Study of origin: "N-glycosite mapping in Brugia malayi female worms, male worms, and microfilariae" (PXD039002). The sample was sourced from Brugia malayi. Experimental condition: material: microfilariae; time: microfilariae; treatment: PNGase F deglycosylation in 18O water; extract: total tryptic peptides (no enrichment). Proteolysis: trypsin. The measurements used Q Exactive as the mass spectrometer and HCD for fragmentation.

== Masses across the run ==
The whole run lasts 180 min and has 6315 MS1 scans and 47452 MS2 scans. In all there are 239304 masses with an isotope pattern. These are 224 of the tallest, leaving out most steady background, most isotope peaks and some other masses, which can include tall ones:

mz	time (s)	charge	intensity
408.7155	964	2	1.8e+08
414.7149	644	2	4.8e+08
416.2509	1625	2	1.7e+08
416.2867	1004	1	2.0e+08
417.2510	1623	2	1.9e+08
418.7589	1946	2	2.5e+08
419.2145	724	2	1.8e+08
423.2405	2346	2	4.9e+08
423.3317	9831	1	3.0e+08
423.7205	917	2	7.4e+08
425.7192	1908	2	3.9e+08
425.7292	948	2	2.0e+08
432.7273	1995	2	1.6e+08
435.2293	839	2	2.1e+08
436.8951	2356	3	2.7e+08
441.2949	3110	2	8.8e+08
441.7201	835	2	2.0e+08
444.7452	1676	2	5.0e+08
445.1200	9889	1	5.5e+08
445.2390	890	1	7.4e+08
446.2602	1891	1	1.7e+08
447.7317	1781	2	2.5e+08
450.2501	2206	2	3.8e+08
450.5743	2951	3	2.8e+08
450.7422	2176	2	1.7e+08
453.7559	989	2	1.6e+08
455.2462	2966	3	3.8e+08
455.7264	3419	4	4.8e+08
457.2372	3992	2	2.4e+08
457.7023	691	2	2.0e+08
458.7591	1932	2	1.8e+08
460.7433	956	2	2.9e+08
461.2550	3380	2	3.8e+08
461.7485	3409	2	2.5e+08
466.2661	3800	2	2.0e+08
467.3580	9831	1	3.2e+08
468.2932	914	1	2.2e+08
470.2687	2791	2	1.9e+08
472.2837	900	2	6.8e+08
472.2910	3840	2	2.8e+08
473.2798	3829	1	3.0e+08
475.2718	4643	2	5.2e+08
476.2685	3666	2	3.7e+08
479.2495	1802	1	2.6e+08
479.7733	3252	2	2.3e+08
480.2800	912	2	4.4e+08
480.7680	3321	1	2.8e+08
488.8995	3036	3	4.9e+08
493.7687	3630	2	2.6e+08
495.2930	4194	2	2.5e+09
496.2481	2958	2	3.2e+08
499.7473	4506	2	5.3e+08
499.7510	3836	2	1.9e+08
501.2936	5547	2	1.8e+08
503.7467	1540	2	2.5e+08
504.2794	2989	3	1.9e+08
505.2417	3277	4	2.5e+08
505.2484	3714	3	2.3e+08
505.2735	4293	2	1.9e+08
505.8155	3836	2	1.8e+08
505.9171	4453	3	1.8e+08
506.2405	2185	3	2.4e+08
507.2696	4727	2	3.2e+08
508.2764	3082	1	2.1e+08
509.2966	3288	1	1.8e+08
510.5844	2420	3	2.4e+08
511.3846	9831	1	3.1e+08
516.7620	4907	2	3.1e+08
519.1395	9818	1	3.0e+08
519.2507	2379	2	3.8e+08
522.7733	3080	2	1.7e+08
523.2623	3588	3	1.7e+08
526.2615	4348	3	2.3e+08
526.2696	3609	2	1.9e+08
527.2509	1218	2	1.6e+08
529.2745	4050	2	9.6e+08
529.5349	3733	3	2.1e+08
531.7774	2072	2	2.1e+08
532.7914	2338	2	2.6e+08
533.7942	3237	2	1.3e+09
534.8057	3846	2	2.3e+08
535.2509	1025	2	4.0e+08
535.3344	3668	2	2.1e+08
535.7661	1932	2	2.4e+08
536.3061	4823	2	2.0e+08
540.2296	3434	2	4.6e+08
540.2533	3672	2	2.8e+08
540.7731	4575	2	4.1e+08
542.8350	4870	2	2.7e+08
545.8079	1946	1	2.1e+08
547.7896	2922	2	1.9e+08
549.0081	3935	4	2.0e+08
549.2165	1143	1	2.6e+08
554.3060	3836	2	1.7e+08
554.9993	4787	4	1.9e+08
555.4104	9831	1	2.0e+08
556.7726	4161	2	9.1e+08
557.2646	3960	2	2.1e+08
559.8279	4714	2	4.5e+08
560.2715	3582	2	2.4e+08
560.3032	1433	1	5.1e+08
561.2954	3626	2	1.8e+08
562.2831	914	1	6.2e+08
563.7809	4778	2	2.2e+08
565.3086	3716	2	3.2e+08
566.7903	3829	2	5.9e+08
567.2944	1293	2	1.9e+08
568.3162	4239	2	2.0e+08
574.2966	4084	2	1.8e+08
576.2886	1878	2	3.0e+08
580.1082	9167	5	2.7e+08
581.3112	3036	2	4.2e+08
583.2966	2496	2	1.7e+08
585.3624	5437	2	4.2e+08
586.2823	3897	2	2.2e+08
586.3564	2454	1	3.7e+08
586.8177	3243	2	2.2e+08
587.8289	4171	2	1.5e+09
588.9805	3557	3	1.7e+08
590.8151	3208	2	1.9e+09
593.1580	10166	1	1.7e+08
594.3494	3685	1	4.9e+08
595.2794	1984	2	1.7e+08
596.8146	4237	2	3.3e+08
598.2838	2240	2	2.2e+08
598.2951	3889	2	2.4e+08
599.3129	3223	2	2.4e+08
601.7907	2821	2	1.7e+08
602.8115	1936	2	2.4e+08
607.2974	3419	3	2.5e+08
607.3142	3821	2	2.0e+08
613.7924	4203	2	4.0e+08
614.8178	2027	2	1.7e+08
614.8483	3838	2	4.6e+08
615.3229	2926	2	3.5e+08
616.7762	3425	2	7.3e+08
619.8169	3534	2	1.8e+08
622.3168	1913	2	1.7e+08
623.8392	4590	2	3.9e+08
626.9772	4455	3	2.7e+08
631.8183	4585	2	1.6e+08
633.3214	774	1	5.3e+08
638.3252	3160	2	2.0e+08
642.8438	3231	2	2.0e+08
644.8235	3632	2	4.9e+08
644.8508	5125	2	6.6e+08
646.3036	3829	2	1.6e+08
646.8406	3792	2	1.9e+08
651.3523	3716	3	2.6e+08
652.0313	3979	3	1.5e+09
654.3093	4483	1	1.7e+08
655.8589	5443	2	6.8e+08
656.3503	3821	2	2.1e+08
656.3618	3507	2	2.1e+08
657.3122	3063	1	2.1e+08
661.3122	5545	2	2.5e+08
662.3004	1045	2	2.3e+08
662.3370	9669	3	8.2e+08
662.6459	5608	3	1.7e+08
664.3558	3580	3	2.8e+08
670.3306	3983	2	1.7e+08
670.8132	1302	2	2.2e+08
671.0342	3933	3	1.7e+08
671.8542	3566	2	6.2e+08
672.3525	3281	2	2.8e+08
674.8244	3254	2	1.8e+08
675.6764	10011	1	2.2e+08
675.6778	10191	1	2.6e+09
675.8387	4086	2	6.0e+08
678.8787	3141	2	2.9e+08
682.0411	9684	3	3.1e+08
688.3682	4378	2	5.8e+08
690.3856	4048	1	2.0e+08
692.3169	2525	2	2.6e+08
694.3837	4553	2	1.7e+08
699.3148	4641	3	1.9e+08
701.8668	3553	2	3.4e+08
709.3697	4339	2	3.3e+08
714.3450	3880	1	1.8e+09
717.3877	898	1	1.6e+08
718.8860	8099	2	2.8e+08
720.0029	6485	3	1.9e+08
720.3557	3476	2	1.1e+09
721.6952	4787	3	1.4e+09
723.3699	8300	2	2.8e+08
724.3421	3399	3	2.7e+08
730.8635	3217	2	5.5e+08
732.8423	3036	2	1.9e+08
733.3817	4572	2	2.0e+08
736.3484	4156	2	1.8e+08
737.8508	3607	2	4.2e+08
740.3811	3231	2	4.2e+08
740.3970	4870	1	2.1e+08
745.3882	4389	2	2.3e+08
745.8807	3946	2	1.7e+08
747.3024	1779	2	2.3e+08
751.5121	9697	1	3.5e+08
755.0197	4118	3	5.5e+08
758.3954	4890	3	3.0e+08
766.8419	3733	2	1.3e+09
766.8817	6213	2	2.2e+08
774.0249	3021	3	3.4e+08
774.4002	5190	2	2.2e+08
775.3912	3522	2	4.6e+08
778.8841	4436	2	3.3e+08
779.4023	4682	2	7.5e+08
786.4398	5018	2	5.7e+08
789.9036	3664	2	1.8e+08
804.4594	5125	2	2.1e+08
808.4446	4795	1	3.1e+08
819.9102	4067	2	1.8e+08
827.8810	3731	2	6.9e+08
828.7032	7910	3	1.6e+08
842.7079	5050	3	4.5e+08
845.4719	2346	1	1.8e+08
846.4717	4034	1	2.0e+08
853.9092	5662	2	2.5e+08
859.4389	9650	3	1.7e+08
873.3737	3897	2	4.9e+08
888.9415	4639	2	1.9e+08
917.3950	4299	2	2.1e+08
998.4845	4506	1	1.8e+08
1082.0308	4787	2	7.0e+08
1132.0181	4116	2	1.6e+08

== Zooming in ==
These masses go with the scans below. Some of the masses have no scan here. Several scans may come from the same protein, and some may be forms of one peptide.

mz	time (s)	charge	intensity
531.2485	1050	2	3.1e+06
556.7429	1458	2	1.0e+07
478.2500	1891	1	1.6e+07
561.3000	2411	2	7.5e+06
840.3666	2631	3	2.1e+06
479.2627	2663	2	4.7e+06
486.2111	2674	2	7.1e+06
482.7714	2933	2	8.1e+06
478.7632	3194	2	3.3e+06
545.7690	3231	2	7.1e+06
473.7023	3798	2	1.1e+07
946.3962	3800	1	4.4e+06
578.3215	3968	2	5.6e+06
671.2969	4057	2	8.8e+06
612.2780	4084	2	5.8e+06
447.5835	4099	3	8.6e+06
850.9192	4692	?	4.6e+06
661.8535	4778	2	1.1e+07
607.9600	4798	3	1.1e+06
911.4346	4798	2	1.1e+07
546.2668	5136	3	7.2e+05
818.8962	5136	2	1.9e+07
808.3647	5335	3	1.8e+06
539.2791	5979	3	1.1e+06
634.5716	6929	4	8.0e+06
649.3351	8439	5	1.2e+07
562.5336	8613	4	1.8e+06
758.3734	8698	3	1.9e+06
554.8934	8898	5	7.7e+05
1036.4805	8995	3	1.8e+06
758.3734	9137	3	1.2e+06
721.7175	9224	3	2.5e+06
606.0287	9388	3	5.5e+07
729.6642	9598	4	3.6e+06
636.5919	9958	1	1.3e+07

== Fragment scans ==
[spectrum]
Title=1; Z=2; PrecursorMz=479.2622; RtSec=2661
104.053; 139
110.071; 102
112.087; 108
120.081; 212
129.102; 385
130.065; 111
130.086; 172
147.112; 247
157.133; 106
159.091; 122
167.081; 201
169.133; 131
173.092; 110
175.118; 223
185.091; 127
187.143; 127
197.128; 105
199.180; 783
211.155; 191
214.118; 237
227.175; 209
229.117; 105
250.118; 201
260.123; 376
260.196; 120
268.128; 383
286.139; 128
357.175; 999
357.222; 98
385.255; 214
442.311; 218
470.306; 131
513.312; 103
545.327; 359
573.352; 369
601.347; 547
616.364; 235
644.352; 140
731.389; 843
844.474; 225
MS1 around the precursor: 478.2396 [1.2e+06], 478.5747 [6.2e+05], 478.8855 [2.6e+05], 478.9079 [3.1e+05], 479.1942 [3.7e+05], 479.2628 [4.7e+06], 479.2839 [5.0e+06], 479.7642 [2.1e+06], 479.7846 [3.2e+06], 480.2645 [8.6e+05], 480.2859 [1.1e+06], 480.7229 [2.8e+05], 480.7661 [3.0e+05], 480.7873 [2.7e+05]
Peptide call: EALMQPIR
Estimated confidence: 75%
Fragment matches: 175.12 -> y1, 385.26 -> y3, 513.31 -> y4, 644.35 -> y5, 173.09 -> a2, 104.05 -> imm. M, 112.09 -> imm. R-NH3
Probably mixed in: ILDAPSTIK, 2+, precursor 479.28. Ions: 147.11 -> y1, 227.18 -> b2, 260.20 -> y2, 545.33 -> y5, 616.36 -> y6, 731.39 -> y7, 844.47 -> y8

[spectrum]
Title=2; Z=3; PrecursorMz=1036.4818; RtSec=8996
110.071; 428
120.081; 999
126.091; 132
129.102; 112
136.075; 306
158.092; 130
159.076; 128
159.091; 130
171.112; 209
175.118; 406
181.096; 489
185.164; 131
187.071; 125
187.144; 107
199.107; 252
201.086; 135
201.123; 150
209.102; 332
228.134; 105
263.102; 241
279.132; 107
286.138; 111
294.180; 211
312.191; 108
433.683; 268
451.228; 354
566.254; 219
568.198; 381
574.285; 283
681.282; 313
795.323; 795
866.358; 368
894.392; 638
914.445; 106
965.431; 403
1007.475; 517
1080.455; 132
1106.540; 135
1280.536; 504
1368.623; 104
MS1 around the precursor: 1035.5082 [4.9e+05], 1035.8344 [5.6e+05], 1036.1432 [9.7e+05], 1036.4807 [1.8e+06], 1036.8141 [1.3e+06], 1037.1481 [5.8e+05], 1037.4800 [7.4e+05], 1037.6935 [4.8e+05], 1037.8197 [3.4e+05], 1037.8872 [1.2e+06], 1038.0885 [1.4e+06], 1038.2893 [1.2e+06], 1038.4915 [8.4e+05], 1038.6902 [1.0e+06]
Peptide call: HAEDDLNAVDAEPTLFDFVIVNDDFER as its M+1 isotope
Estimated confidence: 99%
Fragment matches: 175.12 -> y1, 451.23 -> y3, 566.25 -> y4, 894.39 -> y7, 1007.48 -> y8, 1106.54 -> y9, 209.10 -> b2, 568.20 -> b5, 681.28 -> b6, 795.32 -> b7, 866.36 -> b8, 433.68 -> b8^2, 965.43 -> b9, 1080.46 -> b10, 1280.54 -> b12, 158.09 -> y1-NH3, 159.08 -> int. DA-CO, 171.11 -> int. AV, 181.10 -> int. PT-H2O, 187.07 -> int. DA, 199.11 -> int. PT, 201.09 -> int. AE, 228.13 -> int. LN, 263.10 -> int. FD, 286.14 -> int. AVD, 294.18 -> int. PTL-H2O, 312.19 -> int. PTL, 574.29 -> int. PTLFD, 110.07 -> imm. H, 120.08 -> imm. F

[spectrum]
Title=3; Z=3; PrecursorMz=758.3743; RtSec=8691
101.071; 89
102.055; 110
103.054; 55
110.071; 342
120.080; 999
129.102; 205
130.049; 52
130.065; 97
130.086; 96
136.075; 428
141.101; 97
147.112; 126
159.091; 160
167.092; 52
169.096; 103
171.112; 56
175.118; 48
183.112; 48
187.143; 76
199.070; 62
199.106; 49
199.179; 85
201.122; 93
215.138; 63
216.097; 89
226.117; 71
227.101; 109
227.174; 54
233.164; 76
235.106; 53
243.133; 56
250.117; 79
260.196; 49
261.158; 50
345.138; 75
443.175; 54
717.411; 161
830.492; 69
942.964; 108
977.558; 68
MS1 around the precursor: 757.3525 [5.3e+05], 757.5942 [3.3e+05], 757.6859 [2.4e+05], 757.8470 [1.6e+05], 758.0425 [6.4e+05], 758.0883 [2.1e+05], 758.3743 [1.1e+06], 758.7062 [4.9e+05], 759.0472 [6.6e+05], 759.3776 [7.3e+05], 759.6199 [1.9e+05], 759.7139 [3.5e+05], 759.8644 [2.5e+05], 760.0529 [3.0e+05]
Peptide call: APETDFSFN[Deamidated]GVEFLSQELLK as its M+1 isotope
Estimated confidence: 90%
Fragment matches: 147.11 -> y1, 260.20 -> y2, 187.14 -> y3^2, 717.41 -> y6, 830.49 -> y7, 977.56 -> y8, 169.10 -> b2, 129.10 -> y1-H2O, 130.09 -> y1-NH3, 141.10 -> a2, 345.14 -> int. SQE, 443.18 -> int. PETD, 101.07 -> imm. Q, 102.06 -> imm. E, 120.08 -> imm. F

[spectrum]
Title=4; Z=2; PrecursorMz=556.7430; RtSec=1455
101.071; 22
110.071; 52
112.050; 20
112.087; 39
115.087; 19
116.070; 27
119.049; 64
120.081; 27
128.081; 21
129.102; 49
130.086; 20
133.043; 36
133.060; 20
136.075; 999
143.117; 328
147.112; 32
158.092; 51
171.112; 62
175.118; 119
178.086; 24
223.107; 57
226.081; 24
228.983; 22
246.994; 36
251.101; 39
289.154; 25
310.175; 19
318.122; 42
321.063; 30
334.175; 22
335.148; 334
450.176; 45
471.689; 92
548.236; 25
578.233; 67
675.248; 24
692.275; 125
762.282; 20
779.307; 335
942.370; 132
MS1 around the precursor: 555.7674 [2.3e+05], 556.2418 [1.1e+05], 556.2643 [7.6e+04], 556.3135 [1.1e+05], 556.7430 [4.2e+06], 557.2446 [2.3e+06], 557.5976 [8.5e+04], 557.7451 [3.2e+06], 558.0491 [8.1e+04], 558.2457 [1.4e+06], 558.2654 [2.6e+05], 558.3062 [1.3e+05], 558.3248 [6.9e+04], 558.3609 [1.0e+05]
Peptide call: GLYSNQDC[Carbamidomethyl]R
Estimated confidence: 99%
Fragment matches: 175.12 -> y1, 335.15 -> y2, 450.18 -> y3, 578.23 -> y4, 692.28 -> y5, 779.31 -> y6, 942.37 -> y7, 471.69 -> y7^2, 171.11 -> b2, 334.18 -> b3, 158.09 -> y1-NH3, 318.12 -> y2-NH3, 675.25 -> y5-NH3, 762.28 -> y6-NH3, 143.12 -> a2, 223.11 -> int. YS-CO, 251.10 -> int. YS, 101.07 -> imm. Q, 112.09 -> imm. R-NH3, 133.04 -> imm. C(cam), 136.08 -> imm. Y

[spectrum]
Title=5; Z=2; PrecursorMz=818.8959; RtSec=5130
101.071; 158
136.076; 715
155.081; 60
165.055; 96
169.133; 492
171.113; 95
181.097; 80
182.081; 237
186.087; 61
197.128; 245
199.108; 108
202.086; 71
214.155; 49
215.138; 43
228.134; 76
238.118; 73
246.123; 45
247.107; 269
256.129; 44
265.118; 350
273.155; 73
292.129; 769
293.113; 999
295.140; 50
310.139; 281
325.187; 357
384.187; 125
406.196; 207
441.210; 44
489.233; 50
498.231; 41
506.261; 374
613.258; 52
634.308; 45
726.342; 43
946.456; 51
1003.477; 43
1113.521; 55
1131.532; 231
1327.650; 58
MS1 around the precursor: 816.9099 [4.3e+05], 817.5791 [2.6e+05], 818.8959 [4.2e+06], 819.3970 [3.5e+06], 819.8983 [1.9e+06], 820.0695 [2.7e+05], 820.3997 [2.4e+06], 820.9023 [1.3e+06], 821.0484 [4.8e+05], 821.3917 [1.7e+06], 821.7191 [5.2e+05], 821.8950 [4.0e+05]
Peptide call: YEILDGGPTGQPVQY
Estimated confidence: 99%
Fragment matches: 182.08 -> y1, 310.14 -> y2, 506.26 -> y4, 293.11 -> b2, 406.20 -> b3, 634.31 -> b5, 946.46 -> b9, 1003.48 -> b10, 1131.53 -> b11, 1327.65 -> b13, 292.13 -> y2-H2O, 489.23 -> y4-NH3, 1113.52 -> b11-H2O, 265.12 -> a2, 155.08 -> int. GP, 169.13 -> int. PV-CO, 171.11 -> int. PT-CO, 181.10 -> int. PT-H2O, 186.09 -> int. GQ, 197.13 -> int. PV, 199.11 -> int. PT, 228.13 -> int. VQ, 238.12 -> int. GPT-H2O, 256.13 -> int. GPT, 325.19 -> int. QPV, 384.19 -> int. PTGQ, 101.07 -> imm. Q, 136.08 -> imm. Y

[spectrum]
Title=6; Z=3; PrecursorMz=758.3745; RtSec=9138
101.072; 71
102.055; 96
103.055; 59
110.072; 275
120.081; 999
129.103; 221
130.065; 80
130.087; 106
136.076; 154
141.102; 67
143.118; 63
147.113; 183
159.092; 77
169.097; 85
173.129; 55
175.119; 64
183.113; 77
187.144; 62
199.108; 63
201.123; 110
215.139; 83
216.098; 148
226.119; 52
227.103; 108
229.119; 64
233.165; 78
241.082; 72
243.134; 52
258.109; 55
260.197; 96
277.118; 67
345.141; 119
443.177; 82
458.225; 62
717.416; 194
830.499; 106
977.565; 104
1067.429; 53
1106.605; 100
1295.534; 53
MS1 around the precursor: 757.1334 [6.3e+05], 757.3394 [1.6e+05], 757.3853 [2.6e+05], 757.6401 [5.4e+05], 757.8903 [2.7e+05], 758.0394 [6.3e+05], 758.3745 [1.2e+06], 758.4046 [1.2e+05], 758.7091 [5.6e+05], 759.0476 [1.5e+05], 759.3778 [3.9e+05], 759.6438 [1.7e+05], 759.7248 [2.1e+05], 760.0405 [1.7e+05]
Peptide call: APETDFSFN[Deamidated]GVEFLSQELLK as its M+1 isotope
Estimated confidence: 90%
Fragment matches: 147.11 -> y1, 260.20 -> y2, 187.14 -> y3^2, 717.42 -> y6, 830.50 -> y7, 977.57 -> y8, 1106.61 -> y9, 169.10 -> b2, 1067.43 -> b10, 1295.53 -> b12, 129.10 -> y1-H2O, 130.09 -> y1-NH3, 141.10 -> a2, 173.13 -> int. LS-CO, 183.11 -> int. LS-H2O, 199.11 -> int. PE-CO, 201.12 -> int. LS, 215.14 -> int. EL-CO, 216.10 -> int. SQ, 227.10 -> int. PE, 229.12 -> int. VE, 243.13 -> int. EL, 258.11 -> int. QE, 277.12 -> int. EF, 345.14 -> int. SQE, 443.18 -> int. PETD, 458.23 -> int. LSQE, 101.07 -> imm. Q, 102.06 -> imm. E, 120.08 -> imm. F

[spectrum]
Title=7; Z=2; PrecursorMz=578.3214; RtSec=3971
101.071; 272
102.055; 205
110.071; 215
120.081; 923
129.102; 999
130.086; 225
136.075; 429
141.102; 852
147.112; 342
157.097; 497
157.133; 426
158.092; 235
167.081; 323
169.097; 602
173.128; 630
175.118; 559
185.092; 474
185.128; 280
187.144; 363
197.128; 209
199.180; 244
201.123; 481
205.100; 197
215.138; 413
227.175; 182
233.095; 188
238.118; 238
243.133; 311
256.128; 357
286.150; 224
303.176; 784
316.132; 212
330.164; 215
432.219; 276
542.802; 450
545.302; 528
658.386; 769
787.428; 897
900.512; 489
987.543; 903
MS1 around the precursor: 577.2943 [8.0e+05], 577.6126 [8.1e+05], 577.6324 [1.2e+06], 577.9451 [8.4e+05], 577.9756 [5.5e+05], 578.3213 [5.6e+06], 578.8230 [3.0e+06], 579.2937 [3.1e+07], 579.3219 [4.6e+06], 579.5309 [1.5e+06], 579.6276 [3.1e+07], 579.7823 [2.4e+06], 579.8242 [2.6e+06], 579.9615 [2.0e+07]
Peptide call: APSLEILEQR
Estimated confidence: 99%
Fragment matches: 175.12 -> y1, 303.18 -> y2, 432.22 -> y3, 545.30 -> y4, 658.39 -> y5, 787.43 -> y6, 900.51 -> y7, 987.54 -> y8, 542.80 -> y9^2, 169.10 -> b2, 256.13 -> b3, 158.09 -> y1-NH3, 286.15 -> y2-NH3, 238.12 -> b3-H2O, 141.10 -> a2, 157.10 -> int. PS-CO, 167.08 -> int. PS-H2O, 173.13 -> int. SL-CO, 185.09 -> int. PS, 199.18 -> int. IL-CO, 201.12 -> int. SL, 215.14 -> int. LE-CO, 227.18 -> int. IL, 243.13 -> int. LE, 330.16 -> int. SLE, 101.07 -> imm. Q, 102.06 -> imm. E

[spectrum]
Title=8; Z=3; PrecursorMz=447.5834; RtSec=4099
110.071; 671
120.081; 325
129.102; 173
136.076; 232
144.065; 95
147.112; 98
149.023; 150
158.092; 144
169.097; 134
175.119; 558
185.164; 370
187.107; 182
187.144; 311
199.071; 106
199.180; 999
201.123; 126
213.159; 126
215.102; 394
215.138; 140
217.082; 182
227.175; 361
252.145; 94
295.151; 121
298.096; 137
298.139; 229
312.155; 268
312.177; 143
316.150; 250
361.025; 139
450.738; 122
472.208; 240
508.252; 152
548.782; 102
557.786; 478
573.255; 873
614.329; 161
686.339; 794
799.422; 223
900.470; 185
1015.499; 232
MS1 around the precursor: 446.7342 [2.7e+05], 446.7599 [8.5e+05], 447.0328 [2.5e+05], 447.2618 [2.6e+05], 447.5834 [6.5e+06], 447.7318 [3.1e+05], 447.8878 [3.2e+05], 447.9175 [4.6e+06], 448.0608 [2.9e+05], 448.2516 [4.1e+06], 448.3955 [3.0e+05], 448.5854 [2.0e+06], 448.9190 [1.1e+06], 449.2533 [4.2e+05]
Peptide call: ILVDTLLTC[Carbamidomethyl]HR
Estimated confidence: 99%
Fragment matches: 175.12 -> y1, 312.18 -> y2, 472.21 -> y3, 573.26 -> y4, 686.34 -> y5, 799.42 -> y6, 900.47 -> y7, 450.74 -> y7^2, 1015.50 -> y8, 508.25 -> y8^2, 557.79 -> y9^2, 614.33 -> y10^2, 227.18 -> b2, 158.09 -> y1-NH3, 295.15 -> y2-NH3, 548.78 -> y9-H2O^2, 199.18 -> a2, 185.16 -> int. LV-CO, 187.11 -> int. VD-CO, 187.14 -> int. TL-CO, 199.07 -> int. DT-H2O, 213.16 -> int. LV, 215.10 -> int. VD, 215.14 -> int. TL, 217.08 -> int. DT, 298.10 -> int. C[Carbamidomethyl]H, 298.14 -> int. VDT-H2O, 316.15 -> int. VDT, 110.07 -> imm. H

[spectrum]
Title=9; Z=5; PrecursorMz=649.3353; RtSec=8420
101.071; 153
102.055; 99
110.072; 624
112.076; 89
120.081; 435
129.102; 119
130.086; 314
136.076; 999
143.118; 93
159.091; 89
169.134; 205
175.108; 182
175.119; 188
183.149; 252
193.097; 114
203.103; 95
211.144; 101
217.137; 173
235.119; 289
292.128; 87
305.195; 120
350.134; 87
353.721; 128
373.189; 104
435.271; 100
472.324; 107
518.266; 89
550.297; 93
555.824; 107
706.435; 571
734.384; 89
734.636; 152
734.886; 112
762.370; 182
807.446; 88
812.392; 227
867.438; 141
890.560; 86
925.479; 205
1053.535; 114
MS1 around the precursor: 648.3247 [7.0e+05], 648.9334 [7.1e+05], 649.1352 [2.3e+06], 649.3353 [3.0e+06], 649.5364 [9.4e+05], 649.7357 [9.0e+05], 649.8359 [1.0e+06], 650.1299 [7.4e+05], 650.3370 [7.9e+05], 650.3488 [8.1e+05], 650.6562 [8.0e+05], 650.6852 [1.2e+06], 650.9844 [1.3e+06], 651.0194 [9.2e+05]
Peptide call: none found

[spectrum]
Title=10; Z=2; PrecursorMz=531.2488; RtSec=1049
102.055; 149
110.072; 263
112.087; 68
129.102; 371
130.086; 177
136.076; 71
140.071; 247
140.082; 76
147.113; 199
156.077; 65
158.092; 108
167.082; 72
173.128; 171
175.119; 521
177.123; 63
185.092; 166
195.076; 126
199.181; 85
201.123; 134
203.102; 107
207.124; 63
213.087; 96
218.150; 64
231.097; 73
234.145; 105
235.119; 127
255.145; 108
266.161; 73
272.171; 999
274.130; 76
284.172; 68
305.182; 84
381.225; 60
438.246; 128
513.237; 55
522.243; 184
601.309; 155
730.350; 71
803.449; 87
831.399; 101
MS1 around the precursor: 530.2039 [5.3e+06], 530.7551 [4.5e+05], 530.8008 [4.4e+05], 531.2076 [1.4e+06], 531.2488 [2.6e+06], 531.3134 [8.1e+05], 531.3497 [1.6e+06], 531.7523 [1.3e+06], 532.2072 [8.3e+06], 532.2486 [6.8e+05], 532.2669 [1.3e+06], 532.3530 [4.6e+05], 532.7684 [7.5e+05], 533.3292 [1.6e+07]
Peptide call: ETTEYGPHK
Estimated confidence: 99%
Fragment matches: 147.11 -> y1, 284.17 -> y2, 381.23 -> y3, 438.25 -> y4, 601.31 -> y5, 730.35 -> y6, 831.40 -> y7, 231.10 -> b2, 129.10 -> y1-H2O, 130.09 -> y1-NH3, 266.16 -> y2-H2O, 213.09 -> b2-H2O, 102.06 -> a1, 203.10 -> a2, 522.24 -> parent-H2O^2, 110.07 -> imm. H, 136.08 -> imm. Y

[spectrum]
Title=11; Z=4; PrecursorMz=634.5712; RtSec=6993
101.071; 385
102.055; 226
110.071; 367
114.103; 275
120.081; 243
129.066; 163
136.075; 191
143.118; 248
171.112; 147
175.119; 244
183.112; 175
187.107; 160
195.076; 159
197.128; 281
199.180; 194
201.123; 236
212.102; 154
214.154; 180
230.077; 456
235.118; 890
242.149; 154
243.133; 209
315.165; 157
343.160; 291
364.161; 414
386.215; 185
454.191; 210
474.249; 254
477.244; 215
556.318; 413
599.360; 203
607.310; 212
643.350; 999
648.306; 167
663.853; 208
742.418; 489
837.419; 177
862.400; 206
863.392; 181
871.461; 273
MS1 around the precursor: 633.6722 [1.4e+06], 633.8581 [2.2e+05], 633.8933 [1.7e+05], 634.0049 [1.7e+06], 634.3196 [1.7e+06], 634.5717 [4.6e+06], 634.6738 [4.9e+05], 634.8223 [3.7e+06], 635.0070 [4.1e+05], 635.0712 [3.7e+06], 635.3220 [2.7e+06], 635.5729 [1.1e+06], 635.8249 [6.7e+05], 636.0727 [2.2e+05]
Peptide call: none found

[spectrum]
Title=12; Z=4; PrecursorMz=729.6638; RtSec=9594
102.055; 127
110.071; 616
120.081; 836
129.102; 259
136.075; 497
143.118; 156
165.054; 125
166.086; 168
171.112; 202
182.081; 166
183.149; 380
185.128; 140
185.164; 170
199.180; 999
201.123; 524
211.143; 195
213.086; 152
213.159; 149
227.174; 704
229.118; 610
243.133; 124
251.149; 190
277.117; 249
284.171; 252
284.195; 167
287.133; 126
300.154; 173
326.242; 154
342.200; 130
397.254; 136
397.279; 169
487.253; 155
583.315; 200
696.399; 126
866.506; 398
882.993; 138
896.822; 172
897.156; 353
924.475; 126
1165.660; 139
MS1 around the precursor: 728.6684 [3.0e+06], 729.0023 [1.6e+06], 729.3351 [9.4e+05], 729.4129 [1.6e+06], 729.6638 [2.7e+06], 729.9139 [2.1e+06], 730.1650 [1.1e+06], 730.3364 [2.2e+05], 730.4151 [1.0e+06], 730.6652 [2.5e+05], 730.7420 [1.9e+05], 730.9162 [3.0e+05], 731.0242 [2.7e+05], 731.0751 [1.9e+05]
Peptide call: IIVAINKDPDAPIFEIADIGLIADLHK as its M+1 isotope
Estimated confidence: 90%
Fragment matches: 284.17 -> y2, 397.25 -> y3, 583.32 -> y5, 696.40 -> y6, 866.51 -> y8, 1165.66 -> y11, 882.99 -> y16^2, 896.82 -> y25^3, 227.17 -> b2, 326.24 -> b3, 397.28 -> b4, 129.10 -> y1-H2O, 199.18 -> a2, 143.12 -> int. VA-CO, 171.11 -> int. VA, 183.15 -> int. PI-CO, 185.13 -> int. AI, 185.16 -> int. IV-CO, 201.12 -> int. DI-CO, 211.14 -> int. PI, 213.09 -> int. DP, 213.16 -> int. IV, 229.12 -> int. DI, 243.13 -> int. EI, 251.15 -> int. LH, 277.12 -> int. FE, 284.20 -> int. IVA, 300.15 -> int. IAD, 487.25 -> int. PIFE, 102.06 -> imm. E, 110.07 -> imm. H, 120.08 -> imm. F, 897.16 -> y25^3 M+1

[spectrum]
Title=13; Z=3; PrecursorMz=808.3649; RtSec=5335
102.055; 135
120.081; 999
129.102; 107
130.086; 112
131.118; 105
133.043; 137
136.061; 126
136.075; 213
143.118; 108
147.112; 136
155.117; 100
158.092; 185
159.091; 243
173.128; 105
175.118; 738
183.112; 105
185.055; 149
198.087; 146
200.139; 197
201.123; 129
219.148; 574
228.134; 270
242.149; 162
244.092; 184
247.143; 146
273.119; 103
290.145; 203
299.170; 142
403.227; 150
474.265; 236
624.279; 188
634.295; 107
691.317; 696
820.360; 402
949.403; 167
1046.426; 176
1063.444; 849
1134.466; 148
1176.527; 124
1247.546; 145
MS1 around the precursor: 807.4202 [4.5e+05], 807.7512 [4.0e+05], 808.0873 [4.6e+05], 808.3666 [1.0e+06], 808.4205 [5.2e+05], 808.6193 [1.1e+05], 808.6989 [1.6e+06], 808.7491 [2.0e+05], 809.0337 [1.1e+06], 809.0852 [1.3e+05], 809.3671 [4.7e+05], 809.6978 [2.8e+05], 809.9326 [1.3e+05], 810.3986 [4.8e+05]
Peptide call: FVDDGNGDSINLINEEGC[Carbamidomethyl]ALDR
Estimated confidence: 99%
Fragment matches: 175.12 -> y1, 290.15 -> y2, 403.23 -> y3, 474.27 -> y4, 634.30 -> y5, 691.32 -> y6, 820.36 -> y7, 949.40 -> y8, 1063.44 -> y9, 1176.53 -> y10, 247.14 -> b2, 1134.47 -> b11, 1247.55 -> b12, 158.09 -> y1-NH3, 273.12 -> y2-NH3, 1046.43 -> y9-NH3, 219.15 -> a2, 173.13 -> int. SI-CO, 183.11 -> int. SI-H2O, 200.14 -> int. IN-CO, 201.12 -> int. SI, 228.13 -> int. IN, 244.09 -> int. NE, 102.06 -> imm. E, 120.08 -> imm. F, 133.04 -> imm. C(cam)

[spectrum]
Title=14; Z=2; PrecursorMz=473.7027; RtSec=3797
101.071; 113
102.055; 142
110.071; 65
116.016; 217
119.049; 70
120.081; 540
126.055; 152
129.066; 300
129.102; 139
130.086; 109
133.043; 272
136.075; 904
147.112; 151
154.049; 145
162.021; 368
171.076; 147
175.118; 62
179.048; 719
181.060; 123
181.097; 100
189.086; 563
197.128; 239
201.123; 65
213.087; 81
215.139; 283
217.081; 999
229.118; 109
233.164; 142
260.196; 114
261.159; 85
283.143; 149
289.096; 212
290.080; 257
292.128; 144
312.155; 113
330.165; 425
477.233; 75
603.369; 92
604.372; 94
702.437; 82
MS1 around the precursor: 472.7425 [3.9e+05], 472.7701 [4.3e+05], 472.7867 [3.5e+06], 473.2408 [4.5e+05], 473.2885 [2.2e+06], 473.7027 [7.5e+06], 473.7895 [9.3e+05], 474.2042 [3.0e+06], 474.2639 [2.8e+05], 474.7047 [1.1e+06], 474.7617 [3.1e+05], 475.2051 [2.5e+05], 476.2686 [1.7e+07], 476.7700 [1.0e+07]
Peptide call: SELFYQC[Carbamidomethyl]
Estimated confidence: 90%
Fragment matches: 179.05 -> y1, 217.08 -> b2, 330.17 -> b3, 477.23 -> b4, 289.10 -> y2-H2O, 290.08 -> y2-NH3, 312.16 -> b3-H2O, 189.09 -> a2, 233.16 -> int. LF-CO, 261.16 -> int. LF, 292.13 -> int. YQ, 101.07 -> imm. Q, 102.06 -> imm. E, 120.08 -> imm. F, 133.04 -> imm. C(cam), 136.08 -> imm. Y

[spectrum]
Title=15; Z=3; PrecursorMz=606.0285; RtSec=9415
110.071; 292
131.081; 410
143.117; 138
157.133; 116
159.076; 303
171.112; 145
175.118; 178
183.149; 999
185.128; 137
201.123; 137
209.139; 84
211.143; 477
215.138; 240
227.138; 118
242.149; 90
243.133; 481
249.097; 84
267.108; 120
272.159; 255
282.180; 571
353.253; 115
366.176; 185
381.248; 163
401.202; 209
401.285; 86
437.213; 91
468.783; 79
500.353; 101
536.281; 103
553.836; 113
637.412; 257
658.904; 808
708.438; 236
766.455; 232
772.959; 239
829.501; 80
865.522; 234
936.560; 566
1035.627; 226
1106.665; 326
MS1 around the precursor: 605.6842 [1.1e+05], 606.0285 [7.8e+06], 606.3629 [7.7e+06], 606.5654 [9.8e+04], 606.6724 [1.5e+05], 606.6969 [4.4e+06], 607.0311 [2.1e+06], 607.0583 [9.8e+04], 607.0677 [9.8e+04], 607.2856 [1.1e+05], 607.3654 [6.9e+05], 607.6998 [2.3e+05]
Peptide call: unidentified

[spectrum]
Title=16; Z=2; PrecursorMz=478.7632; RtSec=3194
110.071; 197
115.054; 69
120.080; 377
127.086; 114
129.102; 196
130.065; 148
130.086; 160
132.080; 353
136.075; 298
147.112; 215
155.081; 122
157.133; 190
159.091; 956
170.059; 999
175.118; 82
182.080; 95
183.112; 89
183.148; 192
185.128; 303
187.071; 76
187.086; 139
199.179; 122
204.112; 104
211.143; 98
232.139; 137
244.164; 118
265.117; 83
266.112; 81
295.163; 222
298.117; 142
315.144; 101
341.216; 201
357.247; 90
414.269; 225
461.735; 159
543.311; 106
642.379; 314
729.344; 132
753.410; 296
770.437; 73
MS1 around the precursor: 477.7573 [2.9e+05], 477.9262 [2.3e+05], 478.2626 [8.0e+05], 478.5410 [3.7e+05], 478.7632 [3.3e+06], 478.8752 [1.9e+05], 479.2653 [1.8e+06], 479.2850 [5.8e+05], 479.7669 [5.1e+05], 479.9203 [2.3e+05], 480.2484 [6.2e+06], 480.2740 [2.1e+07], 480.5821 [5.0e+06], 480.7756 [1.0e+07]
Peptide call: WQVEGPLK
Estimated confidence: 99%
Fragment matches: 147.11 -> y1, 357.25 -> y3, 414.27 -> y4, 543.31 -> y5, 642.38 -> y6, 770.44 -> y7, 315.14 -> b2, 129.10 -> y1-H2O, 130.09 -> y1-NH3, 753.41 -> y7-NH3, 298.12 -> b2-NH3, 159.09 -> imm. W

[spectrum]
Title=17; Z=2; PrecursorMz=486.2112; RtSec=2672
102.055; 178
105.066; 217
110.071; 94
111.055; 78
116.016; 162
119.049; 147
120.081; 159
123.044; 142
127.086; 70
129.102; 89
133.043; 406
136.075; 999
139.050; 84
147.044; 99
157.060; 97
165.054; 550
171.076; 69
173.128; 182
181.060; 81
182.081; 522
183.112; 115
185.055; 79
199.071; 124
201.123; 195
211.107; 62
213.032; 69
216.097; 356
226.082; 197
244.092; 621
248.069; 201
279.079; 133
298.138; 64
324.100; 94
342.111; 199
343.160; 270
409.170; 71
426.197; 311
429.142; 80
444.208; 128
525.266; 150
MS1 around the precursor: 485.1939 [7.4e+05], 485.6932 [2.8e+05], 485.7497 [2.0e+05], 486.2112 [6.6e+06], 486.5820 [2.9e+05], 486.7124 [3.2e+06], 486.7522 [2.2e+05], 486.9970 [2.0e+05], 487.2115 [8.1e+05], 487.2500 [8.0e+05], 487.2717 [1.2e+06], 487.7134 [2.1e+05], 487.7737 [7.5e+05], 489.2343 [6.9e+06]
Peptide call: not identified

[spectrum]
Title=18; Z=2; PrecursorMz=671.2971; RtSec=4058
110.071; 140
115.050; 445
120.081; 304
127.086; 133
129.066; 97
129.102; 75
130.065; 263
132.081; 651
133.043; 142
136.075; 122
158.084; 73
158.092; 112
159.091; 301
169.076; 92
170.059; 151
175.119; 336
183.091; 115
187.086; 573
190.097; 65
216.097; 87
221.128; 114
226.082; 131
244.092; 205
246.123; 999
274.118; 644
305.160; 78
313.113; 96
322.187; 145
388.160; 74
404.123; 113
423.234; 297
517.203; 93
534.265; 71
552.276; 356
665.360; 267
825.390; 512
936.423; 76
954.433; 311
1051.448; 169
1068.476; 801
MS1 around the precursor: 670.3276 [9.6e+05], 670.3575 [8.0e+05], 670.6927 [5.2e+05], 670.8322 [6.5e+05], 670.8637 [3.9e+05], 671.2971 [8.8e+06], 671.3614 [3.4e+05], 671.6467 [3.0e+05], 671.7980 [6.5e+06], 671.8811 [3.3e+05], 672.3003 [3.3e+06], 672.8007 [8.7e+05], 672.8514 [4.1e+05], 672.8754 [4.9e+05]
Peptide call: SWNEC[Carbamidomethyl]IETFR
Estimated confidence: 99%
Fragment matches: 175.12 -> y1, 322.19 -> y2, 423.23 -> y3, 552.28 -> y4, 665.36 -> y5, 825.39 -> y6, 954.43 -> y7, 1068.48 -> y8, 274.12 -> b2, 388.16 -> b3, 517.20 -> b4, 158.09 -> y1-NH3, 305.16 -> y2-NH3, 534.27 -> y4-H2O, 936.42 -> y7-H2O, 1051.45 -> y8-NH3, 246.12 -> a2, 216.10 -> int. NE-CO, 226.08 -> int. NE-H2O, 244.09 -> int. NE, 404.12 -> int. NEC[Carbamidomethyl], 120.08 -> imm. F, 133.04 -> imm. C(cam), 159.09 -> imm. W

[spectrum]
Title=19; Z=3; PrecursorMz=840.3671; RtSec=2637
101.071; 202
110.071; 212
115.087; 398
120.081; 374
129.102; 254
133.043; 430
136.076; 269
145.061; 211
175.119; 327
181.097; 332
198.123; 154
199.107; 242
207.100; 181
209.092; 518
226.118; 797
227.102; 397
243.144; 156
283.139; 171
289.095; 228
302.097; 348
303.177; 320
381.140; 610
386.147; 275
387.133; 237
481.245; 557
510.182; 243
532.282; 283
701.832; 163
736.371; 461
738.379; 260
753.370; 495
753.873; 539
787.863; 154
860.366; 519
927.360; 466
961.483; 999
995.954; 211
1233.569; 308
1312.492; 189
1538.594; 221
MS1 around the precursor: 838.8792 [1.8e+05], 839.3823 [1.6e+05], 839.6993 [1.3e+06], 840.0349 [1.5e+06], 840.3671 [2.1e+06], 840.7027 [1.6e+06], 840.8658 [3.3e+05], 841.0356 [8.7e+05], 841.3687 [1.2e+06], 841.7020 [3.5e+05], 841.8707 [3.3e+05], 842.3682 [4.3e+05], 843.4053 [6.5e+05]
Peptide call: EPN[Deamidated]GEC[Carbamidomethyl]TRPQC[Carbamidomethyl]PEPQGFGATQR as its M+2 isotope
Estimated confidence: 85%
Fragment matches: 175.12 -> y1, 303.18 -> y2, 532.28 -> y5, 736.37 -> y7, 961.48 -> y9, 481.25 -> y9^2, 227.10 -> b2, 209.09 -> b2-H2O, 381.14 -> b4-H2O, 510.18 -> b5-H2O, 927.36 -> b8-H2O, 1312.49 -> b11-H2O, 1538.59 -> b13-H2O, 199.11 -> a2, 198.12 -> int. PQ-CO, 226.12 -> int. PQ, 283.14 -> int. PQG, 289.10 -> int. QC[Carbamidomethyl], 302.10 -> int. N[Deamidated]GE, 386.15 -> int. PQC[Carbamidomethyl], 387.13 -> int. C[Carbamidomethyl]PE, 101.07 -> imm. Q, 120.08 -> imm. F, 133.04 -> imm. C(cam)

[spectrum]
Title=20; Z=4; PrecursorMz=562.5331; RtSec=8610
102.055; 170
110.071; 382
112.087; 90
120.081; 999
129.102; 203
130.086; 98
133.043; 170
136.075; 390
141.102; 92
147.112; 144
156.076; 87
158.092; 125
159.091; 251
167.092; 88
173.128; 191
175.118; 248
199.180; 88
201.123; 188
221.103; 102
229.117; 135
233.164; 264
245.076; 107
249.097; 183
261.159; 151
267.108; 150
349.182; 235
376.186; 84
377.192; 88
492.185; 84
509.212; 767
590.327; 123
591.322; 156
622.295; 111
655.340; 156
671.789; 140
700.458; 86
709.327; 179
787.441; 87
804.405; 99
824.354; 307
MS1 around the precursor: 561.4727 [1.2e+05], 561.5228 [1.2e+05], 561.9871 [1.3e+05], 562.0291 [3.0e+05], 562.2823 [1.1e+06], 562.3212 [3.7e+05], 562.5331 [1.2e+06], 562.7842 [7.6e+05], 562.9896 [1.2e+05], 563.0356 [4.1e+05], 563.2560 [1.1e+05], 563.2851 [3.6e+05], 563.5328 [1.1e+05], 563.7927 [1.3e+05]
Peptide call: EHKPSIIFIDEIDSLC[Carbamidomethyl]SSR as its M+1 isotope
Estimated confidence: 90%
Fragment matches: 175.12 -> y1, 349.18 -> y3, 509.21 -> y4, 622.30 -> y5, 709.33 -> y6, 824.35 -> y7, 267.11 -> b2, 655.34 -> b11^2, 158.09 -> y1-NH3, 492.19 -> y4-NH3, 249.10 -> b2-H2O, 377.19 -> b3-H2O, 787.44 -> b7-H2O, 804.41 -> b14-NH3^2, 102.06 -> a1, 173.13 -> int. SI-CO, 201.12 -> int. SI, 229.12 -> int. ID, 233.16 -> int. IF-CO, 245.08 -> int. DE, 261.16 -> int. IF, 376.19 -> int. FID, 110.07 -> imm. H, 112.09 -> imm. R-NH3, 120.08 -> imm. F, 133.04 -> imm. C(cam)

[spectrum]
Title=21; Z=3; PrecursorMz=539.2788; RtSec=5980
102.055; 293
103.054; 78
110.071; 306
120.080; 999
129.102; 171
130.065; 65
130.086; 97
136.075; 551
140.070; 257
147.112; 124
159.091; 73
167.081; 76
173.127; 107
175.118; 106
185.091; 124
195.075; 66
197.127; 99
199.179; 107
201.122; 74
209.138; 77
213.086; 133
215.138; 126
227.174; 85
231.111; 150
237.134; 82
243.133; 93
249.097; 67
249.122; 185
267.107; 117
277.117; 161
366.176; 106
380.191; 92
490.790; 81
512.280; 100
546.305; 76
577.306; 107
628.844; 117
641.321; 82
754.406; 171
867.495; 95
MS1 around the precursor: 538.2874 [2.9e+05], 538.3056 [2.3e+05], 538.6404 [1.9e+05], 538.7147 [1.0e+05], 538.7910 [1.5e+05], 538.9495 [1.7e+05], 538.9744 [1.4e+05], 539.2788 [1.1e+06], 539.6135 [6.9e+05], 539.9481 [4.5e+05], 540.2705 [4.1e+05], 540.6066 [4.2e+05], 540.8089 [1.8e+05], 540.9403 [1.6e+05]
Peptide call: ETEFELLLEHVEK
Estimated confidence: 99%
Fragment matches: 147.11 -> y1, 512.28 -> y4, 641.32 -> y5, 754.41 -> y6, 867.50 -> y7, 490.79 -> y8^2, 628.84 -> y10^2, 129.10 -> y1-H2O, 130.09 -> y1-NH3, 546.31 -> y9-H2O^2, 213.09 -> b2-H2O, 102.06 -> a1, 199.18 -> int. LL-CO, 209.14 -> int. HV-CO, 215.14 -> int. EL-CO, 227.17 -> int. LL, 237.13 -> int. HV, 243.13 -> int. EL, 249.10 -> int. EH-H2O, 249.12 -> int. EF-CO, 267.11 -> int. EH, 277.12 -> int. EF, 366.18 -> int. EHV, 380.19 -> int. LEH, 110.07 -> imm. H, 120.08 -> imm. F

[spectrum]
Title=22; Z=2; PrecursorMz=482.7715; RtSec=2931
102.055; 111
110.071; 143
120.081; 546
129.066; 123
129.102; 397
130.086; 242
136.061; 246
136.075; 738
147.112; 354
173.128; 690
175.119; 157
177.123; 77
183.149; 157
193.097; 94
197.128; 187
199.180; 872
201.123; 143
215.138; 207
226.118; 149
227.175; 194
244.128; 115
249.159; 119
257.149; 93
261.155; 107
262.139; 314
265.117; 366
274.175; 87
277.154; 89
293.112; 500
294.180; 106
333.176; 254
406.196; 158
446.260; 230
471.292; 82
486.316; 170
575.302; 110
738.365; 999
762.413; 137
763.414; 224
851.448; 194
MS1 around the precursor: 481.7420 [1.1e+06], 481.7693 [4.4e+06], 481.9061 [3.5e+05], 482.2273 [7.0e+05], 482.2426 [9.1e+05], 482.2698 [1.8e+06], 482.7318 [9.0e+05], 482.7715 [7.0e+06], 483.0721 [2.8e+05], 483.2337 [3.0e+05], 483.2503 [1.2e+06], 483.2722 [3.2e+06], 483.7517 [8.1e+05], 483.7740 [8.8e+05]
Peptide call: IIYELADK
Estimated confidence: 99%
Fragment matches: 147.11 -> y1, 262.14 -> y2, 333.18 -> y3, 446.26 -> y4, 575.30 -> y5, 738.37 -> y6, 851.45 -> y7, 227.18 -> b2, 129.10 -> y1-H2O, 130.09 -> y1-NH3, 244.13 -> y2-H2O, 199.18 -> a2, 249.16 -> int. IY-CO, 265.12 -> int. YE-CO, 277.15 -> int. IY, 293.11 -> int. YE, 406.20 -> int. IYE, 102.06 -> imm. E, 136.08 -> imm. Y

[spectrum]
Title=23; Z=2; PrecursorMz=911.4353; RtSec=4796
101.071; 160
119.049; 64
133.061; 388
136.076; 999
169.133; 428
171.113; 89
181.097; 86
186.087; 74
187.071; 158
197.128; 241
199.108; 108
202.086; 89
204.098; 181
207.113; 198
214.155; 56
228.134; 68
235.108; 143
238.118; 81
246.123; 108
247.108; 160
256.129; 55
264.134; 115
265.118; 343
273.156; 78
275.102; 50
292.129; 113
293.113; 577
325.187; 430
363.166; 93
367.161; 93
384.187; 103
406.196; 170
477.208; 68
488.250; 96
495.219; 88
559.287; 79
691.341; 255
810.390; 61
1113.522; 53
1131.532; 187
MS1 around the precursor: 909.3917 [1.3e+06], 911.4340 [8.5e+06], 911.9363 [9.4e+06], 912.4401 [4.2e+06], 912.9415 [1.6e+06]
Relative to scan 5, the neutral mass is about 185.08 Da heavier. Shared peaks include that scan's b2, b3 and b11. Shifted by that mass: that scan's y1 to 367.16 (y3 here), y2 to 495.22 (y4 here).
Peptide call: YEILDGGPTGQPVQYAN
Estimated confidence: 99%
Fragment matches: 133.06 -> y1, 204.10 -> y2, 367.16 -> y3, 495.22 -> y4, 293.11 -> b2, 406.20 -> b3, 1131.53 -> b11, 186.09 -> y2-H2O, 187.07 -> y2-NH3, 477.21 -> y4-H2O, 275.10 -> b2-H2O, 1113.52 -> b11-H2O, 265.12 -> a2, 169.13 -> int. PV-CO, 171.11 -> int. PT-CO, 181.10 -> int. PT-H2O, 197.13 -> int. PV, 199.11 -> int. PT, 207.11 -> int. YA-CO, 228.13 -> int. VQ, 235.11 -> int. YA, 238.12 -> int. GPT-H2O, 256.13 -> int. GPT, 264.13 -> int. QY-CO, 292.13 -> int. QY, 325.19 -> int. QPV, 363.17 -> int. QYA, 384.19 -> int. PTGQ, 488.25 -> int. PVQY, 559.29 -> int. PVQYA, 101.07 -> imm. Q, 136.08 -> imm. Y

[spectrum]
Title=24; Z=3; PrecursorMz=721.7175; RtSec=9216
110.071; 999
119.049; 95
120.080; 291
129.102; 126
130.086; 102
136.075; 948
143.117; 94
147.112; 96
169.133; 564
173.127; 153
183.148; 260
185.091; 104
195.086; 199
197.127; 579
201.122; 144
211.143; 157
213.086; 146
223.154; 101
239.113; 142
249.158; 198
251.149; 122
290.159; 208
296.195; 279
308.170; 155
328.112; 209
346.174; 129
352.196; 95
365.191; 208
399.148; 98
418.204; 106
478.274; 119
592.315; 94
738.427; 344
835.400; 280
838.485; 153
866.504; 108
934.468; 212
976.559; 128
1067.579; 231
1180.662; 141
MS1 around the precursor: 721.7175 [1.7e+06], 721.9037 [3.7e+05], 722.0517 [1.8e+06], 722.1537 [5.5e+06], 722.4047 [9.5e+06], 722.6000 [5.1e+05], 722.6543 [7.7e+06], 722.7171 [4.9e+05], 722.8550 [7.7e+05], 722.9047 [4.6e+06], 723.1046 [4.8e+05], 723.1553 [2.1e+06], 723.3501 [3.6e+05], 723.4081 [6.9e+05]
Peptide call: DPDAPIFEIADIGLIADLHK
Estimated confidence: 85%
Fragment matches: 147.11 -> y1, 866.50 -> y8, 213.09 -> b2, 328.11 -> b3, 399.15 -> b4, 129.10 -> y1-H2O, 130.09 -> y1-NH3, 185.09 -> a2, 110.07 -> imm. H, 120.08 -> imm. F
Probably mixed in: GLHGINQDVYLSLPVVLGENGITHIVK, 4+, precursor 722.15. Ions: 308.17 -> b3, 365.19 -> b4, 478.27 -> b5, 592.32 -> b6, 835.40 -> b8, 934.47 -> b9, 1067.58 -> y10, 1180.66 -> y11

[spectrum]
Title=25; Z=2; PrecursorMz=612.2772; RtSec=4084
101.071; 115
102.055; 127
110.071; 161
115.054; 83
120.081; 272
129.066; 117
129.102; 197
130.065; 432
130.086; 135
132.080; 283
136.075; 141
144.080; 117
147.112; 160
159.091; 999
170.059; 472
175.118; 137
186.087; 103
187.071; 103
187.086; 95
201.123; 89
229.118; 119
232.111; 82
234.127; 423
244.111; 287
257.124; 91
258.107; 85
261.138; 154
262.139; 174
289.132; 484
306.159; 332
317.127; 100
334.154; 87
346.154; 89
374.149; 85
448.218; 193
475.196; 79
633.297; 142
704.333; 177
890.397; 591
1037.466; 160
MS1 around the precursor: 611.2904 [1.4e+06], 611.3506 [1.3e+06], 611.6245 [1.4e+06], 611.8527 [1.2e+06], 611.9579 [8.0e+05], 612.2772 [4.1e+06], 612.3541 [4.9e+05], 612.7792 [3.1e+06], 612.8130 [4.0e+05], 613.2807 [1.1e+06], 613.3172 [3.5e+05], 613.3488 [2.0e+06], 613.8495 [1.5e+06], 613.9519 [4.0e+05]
Peptide call: WFGEAGQWDK
Estimated confidence: 99%
Fragment matches: 147.11 -> y1, 262.14 -> y2, 448.22 -> y3, 633.30 -> y5, 704.33 -> y6, 890.40 -> y8, 1037.47 -> y9, 334.15 -> b2, 129.10 -> y1-H2O, 130.09 -> y1-NH3, 306.16 -> a2, 129.07 -> int. AG, 186.09 -> int. GQ, 187.07 -> int. GE, 257.12 -> int. AGQ, 258.11 -> int. GEA, 101.07 -> imm. Q, 102.06 -> imm. E, 120.08 -> imm. F, 159.09 -> imm. W

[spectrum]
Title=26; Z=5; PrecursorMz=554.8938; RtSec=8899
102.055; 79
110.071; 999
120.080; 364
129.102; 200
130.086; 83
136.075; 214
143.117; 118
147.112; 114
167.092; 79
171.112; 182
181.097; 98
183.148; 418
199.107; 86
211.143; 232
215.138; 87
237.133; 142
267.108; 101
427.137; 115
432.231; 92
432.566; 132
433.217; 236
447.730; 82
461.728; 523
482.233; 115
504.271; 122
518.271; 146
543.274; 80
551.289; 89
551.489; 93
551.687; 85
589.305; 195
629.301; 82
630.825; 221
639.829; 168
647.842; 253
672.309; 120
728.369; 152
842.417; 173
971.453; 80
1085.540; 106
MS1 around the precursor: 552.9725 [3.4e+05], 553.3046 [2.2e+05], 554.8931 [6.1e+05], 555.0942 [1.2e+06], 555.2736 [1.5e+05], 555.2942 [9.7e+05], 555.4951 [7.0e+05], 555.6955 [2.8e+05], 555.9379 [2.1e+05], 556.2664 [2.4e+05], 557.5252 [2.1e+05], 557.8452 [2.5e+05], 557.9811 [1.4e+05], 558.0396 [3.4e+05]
Peptide call: SGSHLFVHGIAATPTPLLEGLC[Carbamidomethyl]EHVK
Estimated confidence: 99%
Fragment matches: 147.11 -> y1, 672.31 -> y5, 842.42 -> y7, 971.45 -> y8, 647.84 -> y11^2, 432.23 -> y11^3, 482.23 -> b5, 629.30 -> b6, 728.37 -> b7, 433.22 -> b8^2, 461.73 -> b9^2, 518.27 -> b10^2, 589.31 -> b12^2, 639.83 -> b13^2, 129.10 -> y1-H2O, 130.09 -> y1-NH3, 630.83 -> b13-H2O^2, 551.29 -> parent-H2O^5, 551.49 -> parent-NH3^5, 143.12 -> int. GI-CO, 171.11 -> int. GI, 181.10 -> int. TP-H2O, 183.15 -> int. PL-CO, 199.11 -> int. TP, 211.14 -> int. PL, 237.13 -> int. VH, 267.11 -> int. EH, 427.14 -> int. C[Carbamidomethyl]EH, 102.06 -> imm. E, 110.07 -> imm. H, 120.08 -> imm. F, 432.57 -> y11^3 M+1, 551.69 -> parent-NH3^5 M+1

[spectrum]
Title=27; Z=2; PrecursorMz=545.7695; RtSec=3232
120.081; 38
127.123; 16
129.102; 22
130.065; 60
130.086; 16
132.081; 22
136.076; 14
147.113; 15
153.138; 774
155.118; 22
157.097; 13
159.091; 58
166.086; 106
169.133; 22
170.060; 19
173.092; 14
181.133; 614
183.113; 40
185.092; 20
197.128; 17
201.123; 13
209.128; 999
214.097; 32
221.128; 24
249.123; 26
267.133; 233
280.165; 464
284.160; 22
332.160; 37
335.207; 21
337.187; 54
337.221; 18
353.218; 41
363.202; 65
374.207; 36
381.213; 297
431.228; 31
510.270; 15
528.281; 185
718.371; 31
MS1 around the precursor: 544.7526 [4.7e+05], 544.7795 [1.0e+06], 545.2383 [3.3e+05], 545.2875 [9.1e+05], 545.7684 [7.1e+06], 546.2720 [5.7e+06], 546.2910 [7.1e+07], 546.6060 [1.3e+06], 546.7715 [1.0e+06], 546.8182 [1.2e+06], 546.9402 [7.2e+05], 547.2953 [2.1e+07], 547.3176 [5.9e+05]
Peptide call: WWTAVNADK
Estimated confidence: 90%
Fragment matches: 147.11 -> y1, 718.37 -> y7, 129.10 -> y1-H2O, 130.09 -> y1-NH3, 528.28 -> y5-H2O, 159.09 -> imm. W

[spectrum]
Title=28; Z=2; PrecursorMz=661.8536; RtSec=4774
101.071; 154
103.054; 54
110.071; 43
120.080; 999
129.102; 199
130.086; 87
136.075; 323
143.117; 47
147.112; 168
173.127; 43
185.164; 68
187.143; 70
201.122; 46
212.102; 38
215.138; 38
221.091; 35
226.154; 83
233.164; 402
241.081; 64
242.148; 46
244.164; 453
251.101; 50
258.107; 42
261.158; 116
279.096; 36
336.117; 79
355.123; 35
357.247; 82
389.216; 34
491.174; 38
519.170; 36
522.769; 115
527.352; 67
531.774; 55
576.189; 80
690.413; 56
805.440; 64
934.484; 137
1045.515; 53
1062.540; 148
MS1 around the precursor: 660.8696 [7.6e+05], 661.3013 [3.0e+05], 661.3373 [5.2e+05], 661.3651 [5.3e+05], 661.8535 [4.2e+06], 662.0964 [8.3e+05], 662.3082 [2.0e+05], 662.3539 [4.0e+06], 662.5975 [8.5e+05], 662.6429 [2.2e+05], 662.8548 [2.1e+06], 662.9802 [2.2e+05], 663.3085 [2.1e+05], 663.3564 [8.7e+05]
Peptide call: FLQEDYGLLPK
Estimated confidence: 99%
Fragment matches: 147.11 -> y1, 244.16 -> y2, 357.25 -> y3, 527.35 -> y5, 690.41 -> y6, 805.44 -> y7, 934.48 -> y8, 1062.54 -> y9, 531.77 -> y9^2, 261.16 -> b2, 389.22 -> b3, 129.10 -> y1-H2O, 130.09 -> y1-NH3, 226.15 -> y2-H2O, 1045.52 -> y9-NH3, 522.77 -> y9-H2O^2, 233.16 -> a2, 221.09 -> int. YG, 242.15 -> int. LQ, 251.10 -> int. DY-CO, 258.11 -> int. QE, 279.10 -> int. DY, 336.12 -> int. DYG, 101.07 -> imm. Q, 120.08 -> imm. F, 136.08 -> imm. Y

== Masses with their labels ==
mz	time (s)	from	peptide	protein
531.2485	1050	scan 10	ETTEYGPHK	Androgen-induced gene 1 protein (A0A4E9EZR6)
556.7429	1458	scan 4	GLYSNQDC[Carbamidomethyl]R	Bm3465 (A0A0H5S4L9)
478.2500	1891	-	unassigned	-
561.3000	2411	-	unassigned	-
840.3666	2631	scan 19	EPN[Deamidated]GEC[Carbamidomethyl]TRPQC[Carbamidomethyl]PEPQGFGATQR as its M+2 isotope	Bm3465 (A0A0H5S4L9)
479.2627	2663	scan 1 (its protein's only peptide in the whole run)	EALMQPIR (uncertain)	Bma-vps-4, if the peptide is right (rests on one peptide)
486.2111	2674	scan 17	unassigned	-
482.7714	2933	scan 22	IIYELADK	Electron transfer flavoprotein subunit alpha (A0A0K0J075)
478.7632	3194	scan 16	WQVEGPLK	bma-pges-2
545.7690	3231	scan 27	WWTAVNADK	Bma-moma-1
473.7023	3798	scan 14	SELFYQC[Carbamidomethyl]	Bm3465 (A0A0H5S4L9)
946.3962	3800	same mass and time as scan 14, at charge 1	SELFYQC[Carbamidomethyl]	Bm3465 (A0A0H5S4L9)
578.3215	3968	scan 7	APSLEILEQR	Bma-guk-1
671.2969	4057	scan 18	SWNEC[Carbamidomethyl]IETFR	bma-pges-2
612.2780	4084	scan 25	WFGEAGQWDK	bma-pges-2
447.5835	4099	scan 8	ILVDTLLTC[Carbamidomethyl]HR	Androgen-induced gene 1 protein (A0A4E9EZR6)
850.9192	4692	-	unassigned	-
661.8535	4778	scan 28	FLQEDYGLLPK	Bma-moma-1
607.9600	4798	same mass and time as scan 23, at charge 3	YEILDGGPTGQPVQYAN	Bm3465 (A0A0H5S4L9)
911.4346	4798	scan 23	YEILDGGPTGQPVQYAN	Bm3465 (A0A0H5S4L9)
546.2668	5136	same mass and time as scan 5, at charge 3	YEILDGGPTGQPVQY	Bm3465 (A0A0H5S4L9)
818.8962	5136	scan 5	YEILDGGPTGQPVQY	Bm3465 (A0A0H5S4L9)
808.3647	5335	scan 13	FVDDGNGDSINLINEEGC[Carbamidomethyl]ALDR	Bm3465 (A0A0H5S4L9)
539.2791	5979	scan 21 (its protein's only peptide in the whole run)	ETEFELLLEHVEK	TPR Domain containing protein (A0A5S6PT61) (rests on one peptide)
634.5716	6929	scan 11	unassigned	-
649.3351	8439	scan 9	unassigned	-
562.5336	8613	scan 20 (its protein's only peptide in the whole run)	EHKPSIIFIDEIDSLC[Carbamidomethyl]SSR as its M+1 isotope	Bma-vps-4 (rests on one peptide)
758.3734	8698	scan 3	APETDFSFN[Deamidated]GVEFLSQELLK as its M+1 isotope	Electron transfer flavoprotein subunit alpha (A0A0K0J075)
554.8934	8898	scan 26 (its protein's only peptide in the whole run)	SGSHLFVHGIAATPTPLLEGLC[Carbamidomethyl]EHVK	bma-acer-1.1 (rests on one peptide)
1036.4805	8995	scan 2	HAEDDLNAVDAEPTLFDFVIVNDDFER as its M+1 isotope	Bma-guk-1
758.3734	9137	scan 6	APETDFSFN[Deamidated]GVEFLSQELLK as its M+1 isotope	Electron transfer flavoprotein subunit alpha (A0A0K0J075)
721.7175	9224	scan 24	DPDAPIFEIADIGLIADLHK	Electron transfer flavoprotein subunit alpha (A0A0K0J075)
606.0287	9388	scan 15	unassigned	-
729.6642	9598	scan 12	IIVAINKDPDAPIFEIADIGLIADLHK as its M+1 isotope	Electron transfer flavoprotein subunit alpha (A0A0K0J075)
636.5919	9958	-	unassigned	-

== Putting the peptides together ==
- Scans 2 and 7: 2 peptides of guanylate kinase (Bma-guk-1, A0A7I4KJD2). These scans cover residues 132-141 and 159-185 of its 207 residues.
- Scans 3, 6, 12, 22 and 24: 4 peptides of Electron transfer flavoprotein subunit alpha (Bm14086, A0A0K0J075). These scans cover residues 192-211, 238-245 and 300-326 of its 335 residues.
- Scans 4, 5, 13, 14, 19 and 23: 6 peptides of Bm3465 (Bm3465, A0A0H5S4L9). These scans cover residues 58-66, 157-173, 200-221, 248-254 and 262-283 of its 387 residues.
- Scans 8 and 10: 2 peptides of Androgen-induced gene 1 protein (Bm2650, A0A4E9EZR6). These scans cover residues 68-76 and 149-159 of its 243 residues.
- Scans 16, 18 and 25: 3 peptides of Prostaglandin E synthase 2 (bma-pges-2, A0A0K0JIJ4). These scans cover residues 54-61 and 233-252 of its 371 residues.
- Scans 27 and 28: 2 peptides of MICOS complex subunit (Bma-moma-1, A0A0J9Y090). These scans cover residues 110-118 and 195-205 of its 288 residues.